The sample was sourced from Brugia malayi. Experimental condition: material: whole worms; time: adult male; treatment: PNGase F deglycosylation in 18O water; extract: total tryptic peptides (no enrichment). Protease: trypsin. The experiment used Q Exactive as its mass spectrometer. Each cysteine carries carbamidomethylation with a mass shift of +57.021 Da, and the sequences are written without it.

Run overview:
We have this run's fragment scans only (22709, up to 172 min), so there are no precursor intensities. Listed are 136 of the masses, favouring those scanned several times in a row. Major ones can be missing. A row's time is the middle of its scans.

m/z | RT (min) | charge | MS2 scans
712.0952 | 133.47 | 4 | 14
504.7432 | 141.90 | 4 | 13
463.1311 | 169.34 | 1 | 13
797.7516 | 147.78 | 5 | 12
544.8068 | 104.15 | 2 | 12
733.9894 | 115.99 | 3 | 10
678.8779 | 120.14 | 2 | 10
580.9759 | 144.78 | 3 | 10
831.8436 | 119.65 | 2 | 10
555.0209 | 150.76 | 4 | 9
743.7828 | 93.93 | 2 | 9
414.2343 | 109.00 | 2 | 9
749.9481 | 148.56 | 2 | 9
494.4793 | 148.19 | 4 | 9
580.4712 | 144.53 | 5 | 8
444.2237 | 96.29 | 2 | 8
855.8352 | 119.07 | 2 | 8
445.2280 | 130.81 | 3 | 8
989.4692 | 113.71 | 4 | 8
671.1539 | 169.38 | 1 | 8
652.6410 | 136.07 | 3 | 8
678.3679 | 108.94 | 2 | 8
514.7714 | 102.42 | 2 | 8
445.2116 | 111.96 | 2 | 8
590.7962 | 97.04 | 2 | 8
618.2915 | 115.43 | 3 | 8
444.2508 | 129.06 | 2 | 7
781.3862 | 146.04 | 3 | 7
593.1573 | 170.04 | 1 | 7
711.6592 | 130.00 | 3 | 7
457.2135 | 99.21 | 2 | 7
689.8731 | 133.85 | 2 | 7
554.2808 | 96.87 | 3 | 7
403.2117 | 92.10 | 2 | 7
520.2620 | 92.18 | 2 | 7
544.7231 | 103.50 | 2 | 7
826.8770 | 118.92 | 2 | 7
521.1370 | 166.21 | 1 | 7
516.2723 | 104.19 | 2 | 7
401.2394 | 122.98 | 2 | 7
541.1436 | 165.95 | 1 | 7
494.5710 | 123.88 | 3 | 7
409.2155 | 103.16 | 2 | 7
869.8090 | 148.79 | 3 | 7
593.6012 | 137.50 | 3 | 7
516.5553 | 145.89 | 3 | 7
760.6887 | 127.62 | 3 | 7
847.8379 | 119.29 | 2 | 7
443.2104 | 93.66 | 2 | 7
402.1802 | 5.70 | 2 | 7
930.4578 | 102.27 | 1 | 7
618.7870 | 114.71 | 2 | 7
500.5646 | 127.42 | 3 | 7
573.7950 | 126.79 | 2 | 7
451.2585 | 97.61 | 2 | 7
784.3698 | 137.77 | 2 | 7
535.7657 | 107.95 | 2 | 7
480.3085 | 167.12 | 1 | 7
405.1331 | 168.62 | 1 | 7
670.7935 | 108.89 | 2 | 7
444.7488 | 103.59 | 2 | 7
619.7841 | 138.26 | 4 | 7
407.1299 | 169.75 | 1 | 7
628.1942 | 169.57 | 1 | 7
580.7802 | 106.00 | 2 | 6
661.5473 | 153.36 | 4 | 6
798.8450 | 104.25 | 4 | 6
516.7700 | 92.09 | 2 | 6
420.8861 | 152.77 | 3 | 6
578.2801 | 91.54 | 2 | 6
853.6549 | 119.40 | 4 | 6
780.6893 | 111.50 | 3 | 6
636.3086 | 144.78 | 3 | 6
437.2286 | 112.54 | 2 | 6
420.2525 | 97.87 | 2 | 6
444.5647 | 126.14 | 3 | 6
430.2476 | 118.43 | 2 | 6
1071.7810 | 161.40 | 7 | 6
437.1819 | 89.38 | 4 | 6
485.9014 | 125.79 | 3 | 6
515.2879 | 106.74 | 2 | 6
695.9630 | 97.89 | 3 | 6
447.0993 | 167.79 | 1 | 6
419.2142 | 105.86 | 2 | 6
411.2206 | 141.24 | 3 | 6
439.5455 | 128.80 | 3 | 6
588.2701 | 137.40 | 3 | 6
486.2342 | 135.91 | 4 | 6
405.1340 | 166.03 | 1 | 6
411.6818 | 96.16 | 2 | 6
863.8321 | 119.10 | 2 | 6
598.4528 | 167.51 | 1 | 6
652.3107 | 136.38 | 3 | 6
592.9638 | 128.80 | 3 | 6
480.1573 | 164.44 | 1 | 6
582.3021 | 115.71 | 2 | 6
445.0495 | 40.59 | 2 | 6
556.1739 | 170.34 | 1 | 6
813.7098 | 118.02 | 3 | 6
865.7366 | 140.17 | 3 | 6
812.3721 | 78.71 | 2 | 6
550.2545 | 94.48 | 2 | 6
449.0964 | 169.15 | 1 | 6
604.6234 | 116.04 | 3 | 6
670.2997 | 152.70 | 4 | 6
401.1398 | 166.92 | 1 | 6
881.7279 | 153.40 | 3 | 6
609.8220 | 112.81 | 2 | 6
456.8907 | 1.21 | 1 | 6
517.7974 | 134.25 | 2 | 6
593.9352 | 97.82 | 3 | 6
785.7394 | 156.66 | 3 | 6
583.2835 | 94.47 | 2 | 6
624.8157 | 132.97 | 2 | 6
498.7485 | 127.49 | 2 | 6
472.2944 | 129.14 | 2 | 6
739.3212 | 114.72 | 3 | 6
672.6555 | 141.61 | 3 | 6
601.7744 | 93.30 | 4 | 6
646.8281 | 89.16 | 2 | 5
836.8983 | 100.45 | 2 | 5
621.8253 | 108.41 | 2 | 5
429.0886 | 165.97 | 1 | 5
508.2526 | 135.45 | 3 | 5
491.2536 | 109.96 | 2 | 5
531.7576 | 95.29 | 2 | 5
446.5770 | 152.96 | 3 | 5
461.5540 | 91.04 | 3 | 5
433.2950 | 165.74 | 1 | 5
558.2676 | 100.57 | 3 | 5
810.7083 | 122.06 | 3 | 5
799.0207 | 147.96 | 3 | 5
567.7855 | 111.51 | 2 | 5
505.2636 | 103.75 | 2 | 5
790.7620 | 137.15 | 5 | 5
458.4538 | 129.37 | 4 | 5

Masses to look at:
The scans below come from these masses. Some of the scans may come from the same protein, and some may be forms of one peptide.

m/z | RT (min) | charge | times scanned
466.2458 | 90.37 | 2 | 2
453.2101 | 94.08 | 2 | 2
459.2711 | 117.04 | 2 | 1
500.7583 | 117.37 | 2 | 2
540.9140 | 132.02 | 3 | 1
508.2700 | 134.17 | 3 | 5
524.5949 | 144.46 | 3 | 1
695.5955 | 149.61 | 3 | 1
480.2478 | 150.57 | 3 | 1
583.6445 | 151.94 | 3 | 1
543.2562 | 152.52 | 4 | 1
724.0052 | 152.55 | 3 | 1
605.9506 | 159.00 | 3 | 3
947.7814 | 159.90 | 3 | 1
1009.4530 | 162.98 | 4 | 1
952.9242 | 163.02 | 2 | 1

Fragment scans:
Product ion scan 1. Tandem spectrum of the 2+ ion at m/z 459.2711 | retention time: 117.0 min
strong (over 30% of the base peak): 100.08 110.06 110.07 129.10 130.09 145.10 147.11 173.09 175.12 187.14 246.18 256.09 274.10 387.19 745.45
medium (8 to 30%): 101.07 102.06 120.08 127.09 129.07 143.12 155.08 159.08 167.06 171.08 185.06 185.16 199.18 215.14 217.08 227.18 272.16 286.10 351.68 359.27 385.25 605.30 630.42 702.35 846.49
Best match: ATDSALLVK - strong
From: CAP protein (Bm1_01905, A8NGC6)
Ions assigned: {"y1": 147.11, "y2": 246.18, "y3": 359.27, "y6": 630.42, "y7": 745.45, "y8": 846.49, "b2": 173.09, "y1-H2O": 129.10, "y1-NH3": 130.09, "b2-H2O": 155.08, "a2": 145.10, "int. DSA-H2O": 256.09, "int. SAL": 272.16, "int. DSA": 274.10, "int. SALL": 385.25, "int. DSAL": 387.19}

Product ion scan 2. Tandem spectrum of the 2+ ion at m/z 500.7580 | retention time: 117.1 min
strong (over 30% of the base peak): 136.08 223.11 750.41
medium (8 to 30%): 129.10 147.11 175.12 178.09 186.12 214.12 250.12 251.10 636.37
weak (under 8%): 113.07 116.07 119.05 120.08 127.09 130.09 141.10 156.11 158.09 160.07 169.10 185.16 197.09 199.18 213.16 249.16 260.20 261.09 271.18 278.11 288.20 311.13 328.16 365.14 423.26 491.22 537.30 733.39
Best match: SYNVNYLK - very strong
From: Annexin (Bm10656, A0A1I9GD77)
Ions assigned: {"y1": 147.11, "y2": 260.20, "y3": 423.26, "y4": 537.30, "y5": 636.37, "y6": 750.41, "b2": 251.10, "b3": 365.14, "y1-H2O": 129.10, "y1-NH3": 130.09, "y6-NH3": 733.39, "a2": 223.11, "int. NV-CO": 186.12, "int. NV": 214.12, "int. YN-CO": 250.12, "int. YN": 278.11, "int. NVN": 328.16, "int. YNVN": 491.22, "immonium Y": 136.08}

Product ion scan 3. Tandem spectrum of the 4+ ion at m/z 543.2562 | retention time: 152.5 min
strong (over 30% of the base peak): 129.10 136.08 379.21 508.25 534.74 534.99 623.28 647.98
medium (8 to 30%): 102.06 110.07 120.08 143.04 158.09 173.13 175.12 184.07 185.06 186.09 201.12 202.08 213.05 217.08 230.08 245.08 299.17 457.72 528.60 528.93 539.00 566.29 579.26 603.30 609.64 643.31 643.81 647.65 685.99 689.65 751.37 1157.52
Best match: NDDELNAIKNEYKDEFGR - very strong
From: Annexin (Bm10656, A0A1I9GD77)
Ions assigned: {"y1": 175.12, "y3": 379.21, "y4": 508.25, "y5": 623.28, "y6": 751.37, "y7²⁺": 457.72, "y9": 1157.52, "y9²⁺": 579.26, "y10²⁺": 643.31, "y13³⁺": 528.60, "y14³⁺": 566.29, "y16³⁺": 647.65, "y17³⁺": 685.99, "b2": 230.08, "y1-NH3": 158.09, "b2-NH3": 213.05, "a2": 202.08, "precursor-NH3⁴⁺": 539.00, "int. NA": 186.09, "int. DE-CO": 217.08, "int. DE": 245.08, "int. LNA": 299.17, "immonium E": 102.06, "immonium F": 120.08, "immonium Y": 136.08, "y13³⁺ 13C": 528.93, "y10²⁺ 13C": 643.81, "y16³⁺ 13C": 647.98}

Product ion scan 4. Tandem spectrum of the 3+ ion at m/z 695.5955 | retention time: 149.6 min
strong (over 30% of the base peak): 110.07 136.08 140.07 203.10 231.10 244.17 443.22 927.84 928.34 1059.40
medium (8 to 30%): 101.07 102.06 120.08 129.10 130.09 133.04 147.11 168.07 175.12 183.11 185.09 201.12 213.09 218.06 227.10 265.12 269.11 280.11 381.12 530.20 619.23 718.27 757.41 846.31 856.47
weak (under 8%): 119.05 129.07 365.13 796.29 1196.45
Best match: TEYGCFMHPEDCDHMR - strong
From: Reticulocalbin-3 (Bma-calu-1, A0A4E9ETW3)
Ions assigned: {"y1": 175.12, "y3": 443.22, "y5": 718.27, "y8": 1059.40, "y8²⁺": 530.20, "y9": 1196.45, "y13²⁺": 846.31, "y14²⁺": 927.84, "b2": 231.10, "b2-H2O": 213.09, "a2": 203.10, "int. GC": 218.06, "int. PE": 227.10, "int. MH": 269.11, "int. GCF": 365.13, "int. YGC": 381.12, "immonium E": 102.06, "immonium H": 110.07, "immonium F": 120.08, "immonium C(cam)": 133.04, "immonium Y": 136.08, "y14²⁺ 13C": 928.34}

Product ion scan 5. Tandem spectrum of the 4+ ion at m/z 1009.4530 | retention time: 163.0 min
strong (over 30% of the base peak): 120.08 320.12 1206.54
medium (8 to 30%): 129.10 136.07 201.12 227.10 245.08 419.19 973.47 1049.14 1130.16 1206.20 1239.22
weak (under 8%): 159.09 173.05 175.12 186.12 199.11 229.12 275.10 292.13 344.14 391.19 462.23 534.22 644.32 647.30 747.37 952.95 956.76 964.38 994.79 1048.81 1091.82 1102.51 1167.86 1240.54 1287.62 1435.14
Best match: DGFVDLDEYIGDMYRPEDYPELDGKEPEWVASER - strong
From: Reticulocalbin-3 (Bma-calu-1, A0A4E9ETW3)
Ions assigned: {"y1": 175.12, "y3": 391.19, "y4": 462.23, "y6": 747.37, "y8": 973.47, "y9": 1102.51, "y11": 1287.62, "y11²⁺": 644.32, "y16²⁺": 952.95, "y24³⁺": 956.76, "y26³⁺": 1048.81, "y27³⁺": 1091.82, "y28³⁺": 1130.16, "y29³⁺": 1167.86, "y30³⁺": 1206.20, "y31³⁺": 1239.22, "b2": 173.05, "b3": 320.12, "b4": 419.19, "b5": 534.22, "b6": 647.30, "b11-H2O": 1206.54, "a3": 292.13, "int. GK": 186.12, "int. PE-CO": 199.11, "int. DL-CO": 201.12, "int. PE": 227.10, "int. DL": 229.12, "int. DE": 245.08, "int. DLD": 344.14, "immonium F": 120.08, "immonium Y": 136.07, "immonium W": 159.09, "y26³⁺ 13C": 1049.14}

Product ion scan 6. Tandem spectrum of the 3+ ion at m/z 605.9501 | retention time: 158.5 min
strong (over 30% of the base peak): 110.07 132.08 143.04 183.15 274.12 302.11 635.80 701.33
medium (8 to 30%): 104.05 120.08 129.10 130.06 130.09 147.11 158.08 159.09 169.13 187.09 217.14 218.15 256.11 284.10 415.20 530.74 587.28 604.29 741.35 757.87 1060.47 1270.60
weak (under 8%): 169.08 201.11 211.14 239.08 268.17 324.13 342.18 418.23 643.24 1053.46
Best match: DWIMPIGFDHADAEAK - very strong
From: Reticulocalbin-3 (Bma-calu-1, A0A4E9ETW3)
Ions assigned: {"y1": 147.11, "y2": 218.15, "y4": 418.23, "y6": 604.29, "y7": 741.35, "y10": 1060.47, "y10²⁺": 530.74, "y11²⁺": 587.28, "y12": 1270.60, "y12²⁺": 635.80, "y13²⁺": 701.33, "y14²⁺": 757.87, "b2": 302.11, "b3": 415.20, "y1-H2O": 129.10, "y1-NH3": 130.09, "y4-NH3²⁺": 201.11, "b2-H2O": 284.10, "a2": 274.12, "int. PI-CO": 183.15, "int. PI": 211.14, "int. PIG": 268.17, "int. DHA": 324.13, "int. IMP": 342.18, "immonium M": 104.05, "immonium H": 110.07, "immonium F": 120.08, "immonium W": 159.09}

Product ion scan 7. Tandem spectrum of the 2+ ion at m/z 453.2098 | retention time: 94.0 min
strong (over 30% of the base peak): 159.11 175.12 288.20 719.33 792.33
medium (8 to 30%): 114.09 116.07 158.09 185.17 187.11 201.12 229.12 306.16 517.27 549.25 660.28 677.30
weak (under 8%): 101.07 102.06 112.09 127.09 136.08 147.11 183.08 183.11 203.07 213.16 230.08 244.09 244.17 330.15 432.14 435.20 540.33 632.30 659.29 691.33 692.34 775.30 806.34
Best match: LDQNEMR - very strong
From: Reticulocalbin-3 (Bma-calu-1, A0A4E9ETW3)
Ions assigned: {"y1": 175.12, "y2": 306.16, "y3": 435.20, "y4": 549.25, "y5": 677.30, "y6": 792.33, "b2": 229.12, "y1-NH3": 158.09, "y5-H2O": 659.29, "y5-NH3": 660.28, "y5-H2O²⁺": 330.15, "y6-NH3": 775.30, "a2": 201.12, "immonium Q": 101.07, "immonium E": 102.06, "immonium R-NH3": 112.09}

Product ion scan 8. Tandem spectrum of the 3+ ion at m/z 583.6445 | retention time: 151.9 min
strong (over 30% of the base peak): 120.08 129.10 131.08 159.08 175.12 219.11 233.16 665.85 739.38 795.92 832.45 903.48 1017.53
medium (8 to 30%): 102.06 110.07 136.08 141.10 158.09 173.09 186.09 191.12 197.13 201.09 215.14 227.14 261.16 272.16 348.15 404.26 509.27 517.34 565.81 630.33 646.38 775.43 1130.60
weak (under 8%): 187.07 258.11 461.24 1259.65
Best match: SALFAEINAGEEITKR - very strong
From: CAP protein (Bm1_01905, A8NGC6)
Ions assigned: {"y1": 175.12, "y3": 404.26, "y4": 517.34, "y5": 646.38, "y6": 775.43, "y7": 832.45, "y8": 903.48, "y9": 1017.53, "y9²⁺": 509.27, "y10": 1130.60, "y10²⁺": 565.81, "y11": 1259.65, "y11²⁺": 630.33, "y12²⁺": 665.85, "y13²⁺": 739.38, "y14²⁺": 795.92, "b2": 159.08, "b3": 272.16, "y1-NH3": 158.09, "a2": 131.08, "int. AE-CO": 173.09, "int. NA": 186.09, "int. GE": 187.07, "int. FA-CO": 191.12, "int. IT-H2O": 197.13, "int. AE": 201.09, "int. IT": 215.14, "int. FA": 219.11, "int. LF-CO": 233.16, "int. AGE": 258.11, "int. LF": 261.16, "int. FAE": 348.15, "int. LFAE": 461.24, "immonium E": 102.06, "immonium F": 120.08}

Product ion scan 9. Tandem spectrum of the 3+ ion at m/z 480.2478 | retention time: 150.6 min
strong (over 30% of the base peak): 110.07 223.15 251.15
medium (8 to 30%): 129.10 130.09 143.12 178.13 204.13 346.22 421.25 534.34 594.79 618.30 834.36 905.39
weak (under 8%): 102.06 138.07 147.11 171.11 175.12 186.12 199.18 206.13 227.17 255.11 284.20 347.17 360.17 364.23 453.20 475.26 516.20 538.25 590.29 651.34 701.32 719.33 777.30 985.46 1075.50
Best match: HLIGIADEDRDGK - very strong
From: Reticulocalbin-3 (Bma-calu-1, A0A4E9ETW3)
Ions assigned: {"y1": 147.11, "y2": 204.13, "y4": 475.26, "y5": 590.29, "y6": 719.33, "y6²⁺": 360.17, "y7": 834.36, "y8": 905.39, "y8²⁺": 453.20, "y10": 1075.50, "y10²⁺": 538.25, "y11²⁺": 594.79, "y12²⁺": 651.34, "b2": 251.15, "b3": 364.23, "b4": 421.25, "b5": 534.34, "b11²⁺": 618.30, "y1-H2O": 129.10, "y1-NH3": 130.09, "y2-H2O": 186.12, "y6-H2O": 701.32, "b3-H2O": 346.22, "a2": 223.15, "int. IG-CO": 143.12, "int. IG": 171.11, "int. LI-CO": 199.18, "int. LI": 227.17, "int. LIG": 284.20, "int. DEDR": 516.20, "immonium E": 102.06, "immonium H": 110.07}

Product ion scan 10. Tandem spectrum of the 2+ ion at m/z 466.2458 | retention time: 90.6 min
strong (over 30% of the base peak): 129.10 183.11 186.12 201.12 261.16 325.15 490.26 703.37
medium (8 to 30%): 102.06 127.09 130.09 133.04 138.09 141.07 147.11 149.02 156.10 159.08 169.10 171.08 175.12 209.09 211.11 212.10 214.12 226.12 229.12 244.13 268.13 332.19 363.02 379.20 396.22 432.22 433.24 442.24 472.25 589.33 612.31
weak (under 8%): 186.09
Best match: EVNVGTANK - very strong
From: CAP protein (Bm1_01905, A8NGC6)
Ions assigned: {"y1": 147.11, "y2": 261.16, "y3": 332.19, "y4": 433.24, "y5": 490.26, "y6": 589.33, "y7": 703.37, "b2": 229.12, "y1-H2O": 129.10, "y1-NH3": 130.09, "y2-NH3": 244.13, "y5-H2O": 472.25, "b2-H2O": 211.11, "b3-H2O": 325.15, "a1": 102.06, "a2": 201.12, "int. GT-H2O": 141.07, "int. GT": 159.08, "int. AN": 186.09, "int. VN-CO": 186.12, "int. VN": 214.12}

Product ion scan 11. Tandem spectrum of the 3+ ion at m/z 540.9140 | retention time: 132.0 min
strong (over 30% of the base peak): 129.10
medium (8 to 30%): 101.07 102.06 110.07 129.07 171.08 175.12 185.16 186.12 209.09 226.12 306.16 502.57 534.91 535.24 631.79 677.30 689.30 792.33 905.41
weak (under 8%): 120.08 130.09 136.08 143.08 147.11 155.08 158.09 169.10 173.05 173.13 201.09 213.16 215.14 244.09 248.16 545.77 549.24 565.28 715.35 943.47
Compared with scan 7, the neutral mass is about 715.32 Da heavier. Shared peaks include scan 7's y1, y2, y4, y5 and y6.
Best match: DKDGDGKLDQNEMR - very strong
From: Reticulocalbin-3 (Bma-calu-1, A0A4E9ETW3)
Ions assigned: {"y1": 175.12, "y2": 306.16, "y4": 549.24, "y5": 677.30, "y6": 792.33, "y7": 905.41, "y9²⁺": 545.77, "y11²⁺": 631.79, "y12²⁺": 689.30, "y13³⁺": 502.57, "y1-NH3": 158.09, "b2-H2O": 226.12, "b3-H2O²⁺": 171.08, "precursor-H2O³⁺": 534.91, "precursor-NH3³⁺": 535.24, "immonium Q": 101.07, "immonium E": 102.06}

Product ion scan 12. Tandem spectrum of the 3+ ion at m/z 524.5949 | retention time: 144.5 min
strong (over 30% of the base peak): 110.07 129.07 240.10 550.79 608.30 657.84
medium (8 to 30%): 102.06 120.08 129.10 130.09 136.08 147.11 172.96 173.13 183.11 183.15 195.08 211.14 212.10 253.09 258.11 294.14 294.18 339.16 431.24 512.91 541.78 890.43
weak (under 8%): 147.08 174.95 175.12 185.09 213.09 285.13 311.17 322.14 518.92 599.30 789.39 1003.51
Best match: EQVDPLTDKDHFK - very strong
From: Reticulocalbin-3 (Bma-calu-1, A0A4E9ETW3)
Ions assigned: {"y1": 147.11, "y2": 294.18, "y3": 431.24, "y6": 789.39, "y7": 890.43, "y8": 1003.51, "y9²⁺": 550.79, "y10²⁺": 608.30, "y11²⁺": 657.84, "b2": 258.11, "y1-H2O": 129.10, "y1-NH3": 130.09, "y9-H2O²⁺": 541.78, "y10-H2O²⁺": 599.30, "b2-H2O": 240.10, "b3-H2O": 339.16, "a1": 102.06, "precursor-NH3³⁺": 518.92, "int. PL-CO": 183.15, "int. DP-CO": 185.09, "int. PL": 211.14, "int. DP": 213.09, "int. DH": 253.09, "int. HF": 285.13, "immonium H": 110.07, "immonium F": 120.08}

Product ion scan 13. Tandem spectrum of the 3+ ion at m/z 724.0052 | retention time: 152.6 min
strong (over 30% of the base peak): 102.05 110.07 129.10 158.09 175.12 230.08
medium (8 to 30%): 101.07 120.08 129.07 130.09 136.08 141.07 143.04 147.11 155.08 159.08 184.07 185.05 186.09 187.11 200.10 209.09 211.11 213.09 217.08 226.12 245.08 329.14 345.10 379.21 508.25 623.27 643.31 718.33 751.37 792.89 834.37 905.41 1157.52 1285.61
The same neutral mass as scan 3, at another charge and at about the same time. Recurring here: that scan's b2, y1, y3, y4, y5, y6, y9 and y10²⁺.
Best match: NDDELNAIKNEYKDEFGR - very strong
From: Annexin (Bm10656, A0A1I9GD77)
Ions assigned: {"y1": 175.12, "y3": 379.21, "y4": 508.25, "y5": 623.27, "y6": 751.37, "y9": 1157.52, "y10": 1285.61, "y10²⁺": 643.31, "b2": 230.08, "b3": 345.10, "y1-NH3": 158.09, "precursor-NH3³⁺": 718.33, "immonium E": 102.05, "immonium F": 120.08, "immonium Y": 136.08}

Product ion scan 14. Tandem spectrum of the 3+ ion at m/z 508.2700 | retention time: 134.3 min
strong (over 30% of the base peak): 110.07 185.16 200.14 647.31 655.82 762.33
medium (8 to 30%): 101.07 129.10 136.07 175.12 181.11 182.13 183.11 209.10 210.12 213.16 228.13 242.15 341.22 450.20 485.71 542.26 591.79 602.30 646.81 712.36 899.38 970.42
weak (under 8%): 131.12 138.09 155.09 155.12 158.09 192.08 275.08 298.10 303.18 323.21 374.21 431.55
Best match: VIQVIAHCNNAQR - very strong
From: Annexin (Bm10656, A0A1I9GD77)
Ions assigned: {"y1": 175.12, "y2": 303.18, "y3": 374.21, "y5": 602.30, "y6": 762.33, "y7": 899.38, "y7²⁺": 450.20, "y8": 970.42, "y8²⁺": 485.71, "y9²⁺": 542.26, "y10²⁺": 591.79, "y11²⁺": 655.82, "y12²⁺": 712.36, "b2": 213.16, "b3": 341.22, "y1-NH3": 158.09, "y11-NH3²⁺": 647.31, "b3-H2O": 323.21, "a2": 185.16, "int. AH-CO": 181.11, "int. QV-CO": 200.14, "int. AH": 209.10, "int. QV": 228.13, "int. IQ": 242.15, "int. CN": 275.08, "int. HC": 298.10, "immonium Q": 101.07, "immonium H": 110.07}

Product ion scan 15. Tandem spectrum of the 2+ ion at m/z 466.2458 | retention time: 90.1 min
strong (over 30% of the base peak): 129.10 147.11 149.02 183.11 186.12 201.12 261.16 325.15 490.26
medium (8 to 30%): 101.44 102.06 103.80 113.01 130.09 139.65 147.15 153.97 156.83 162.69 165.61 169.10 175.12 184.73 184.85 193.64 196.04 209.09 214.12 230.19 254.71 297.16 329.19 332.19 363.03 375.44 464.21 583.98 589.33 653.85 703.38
The same precursor as scan 10. Recurring here: that scan's y1, y2, y3, y5, y6 and y7.
Best match: EVNVGTANK - very strong
From: CAP protein (Bm1_01905, A8NGC6)
Ions assigned: {"y1": 147.11, "y2": 261.16, "y3": 332.19, "y5": 490.26, "y6": 589.33, "y7": 703.38, "y1-H2O": 129.10, "y1-NH3": 130.09, "b3-H2O": 325.15, "a1": 102.06, "a2": 201.12}

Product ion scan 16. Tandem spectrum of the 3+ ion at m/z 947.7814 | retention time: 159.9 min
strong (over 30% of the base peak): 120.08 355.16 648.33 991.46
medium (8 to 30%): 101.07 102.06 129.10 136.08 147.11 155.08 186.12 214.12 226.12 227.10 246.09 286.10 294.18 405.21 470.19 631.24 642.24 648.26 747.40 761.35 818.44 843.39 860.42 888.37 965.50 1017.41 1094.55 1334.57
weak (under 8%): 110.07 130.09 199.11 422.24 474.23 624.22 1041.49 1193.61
Best match: SSEMNVLVPGAEDGDFVEFAVPEQFK - strong
From: CAP protein (Bm1_01905, A8NGC6)
Ions assigned: {"y1": 147.11, "y2": 294.18, "y3": 422.24, "y5": 648.33, "y6": 747.40, "y7": 818.44, "y8": 965.50, "y9": 1094.55, "y10": 1193.61, "y18²⁺": 991.46, "b6": 648.26, "b7": 761.35, "b8": 860.42, "y1-H2O": 129.10, "y1-NH3": 130.09, "y3-NH3": 405.21, "b3-H2O": 286.10, "b6-NH3": 631.24, "b8-NH3": 843.39, "int. PG": 155.08, "int. NV-CO": 186.12, "int. PE-CO": 199.11, "int. NV": 214.12, "int. PGA": 226.12, "int. PE": 227.10, "int. MN": 246.09, "int. PEQ": 355.16, "int. PGAED": 470.19, "immonium Q": 101.07, "immonium E": 102.06, "immonium F": 120.08}

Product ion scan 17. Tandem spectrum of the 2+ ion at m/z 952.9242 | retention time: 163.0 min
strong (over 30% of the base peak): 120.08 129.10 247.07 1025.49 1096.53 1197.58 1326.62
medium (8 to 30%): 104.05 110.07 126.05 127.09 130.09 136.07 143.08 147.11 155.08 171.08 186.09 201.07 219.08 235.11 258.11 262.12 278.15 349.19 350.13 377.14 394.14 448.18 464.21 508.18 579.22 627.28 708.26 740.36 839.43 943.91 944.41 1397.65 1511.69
Best match: MDFNAETAADVLYDAMK - very strong
From: Annexin (Bm10656, A0A1I9GD77)
Ions assigned: {"y1": 147.11, "y2": 278.15, "y3": 349.19, "y4": 464.21, "y5": 627.28, "y6": 740.36, "y7": 839.43, "y9": 1025.49, "y10": 1096.53, "y11": 1197.58, "y12": 1326.62, "y13": 1397.65, "y14": 1511.69, "b2": 247.07, "b3": 394.14, "b4": 508.18, "b5": 579.22, "b6": 708.26, "y1-H2O": 129.10, "y1-NH3": 130.09, "a2": 219.08, "precursor-H2O²⁺": 943.91, "precursor-NH3²⁺": 944.41, "int. AA": 143.08, "int. NA": 186.09, "int. AAD": 258.11, "int. FN": 262.12, "int. YDA": 350.13, "int. DFN": 377.14, "int. DFNA": 448.18, "immonium M": 104.05, "immonium F": 120.08, "immonium Y": 136.07}

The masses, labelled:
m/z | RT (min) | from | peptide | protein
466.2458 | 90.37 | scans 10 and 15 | EVNVGTANK | CAP protein (A8NGC6)
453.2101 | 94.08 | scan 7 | LDQNEMR | Bma-calu-1
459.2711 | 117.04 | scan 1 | ATDSALLVK | CAP protein (A8NGC6)
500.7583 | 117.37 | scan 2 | SYNVNYLK | Annexin (A0A1I9GD77)
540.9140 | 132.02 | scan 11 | DKDGDGKLDQNEMR | Bma-calu-1
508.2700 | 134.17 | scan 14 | VIQVIAHCNNAQR | Annexin (A0A1I9GD77)
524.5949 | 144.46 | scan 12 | EQVDPLTDKDHFK | Bma-calu-1
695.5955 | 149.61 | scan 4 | TEYGCFMHPEDCDHMR | Bma-calu-1
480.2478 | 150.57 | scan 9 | HLIGIADEDRDGK | Bma-calu-1
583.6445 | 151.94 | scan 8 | SALFAEINAGEEITKR | CAP protein (A8NGC6)
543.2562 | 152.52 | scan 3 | NDDELNAIKNEYKDEFGR | Annexin (A0A1I9GD77)
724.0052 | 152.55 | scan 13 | NDDELNAIKNEYKDEFGR | Annexin (A0A1I9GD77)
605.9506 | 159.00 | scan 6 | DWIMPIGFDHADAEAK | Bma-calu-1
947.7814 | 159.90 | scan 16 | SSEMNVLVPGAEDGDFVEFAVPEQFK | CAP protein (A8NGC6)
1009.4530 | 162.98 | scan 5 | DGFVDLDEYIGDMYRPEDYPELDGKEPEWVASER | Bma-calu-1
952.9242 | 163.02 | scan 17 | MDFNAETAADVLYDAMK | Annexin (A0A1I9GD77)

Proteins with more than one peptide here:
- Scans 1, 8, 10, 15 and 16: 4 peptides of CAP protein (Bm1_01905, A8NGC6). These scans cover residues 859-874, 896-904, 910-918 and 1040-1065 of its 1081 residues.
- Scans 2, 3, 13, 14 and 17: 4 peptides of Annexin (Bm10656, A0A1I9GD77). These scans cover residues 43-59, 68-80, 148-165 and 194-201 of its 432 residues.
- Scans 4, 5, 6, 7, 9, 11 and 12: 7 peptides of Reticulocalbin-3 (Bma-calu-1, A0A4E9ETW3). These scans cover residues 17-29, 160-175, 191-224 and 232-274 of its 307 residues.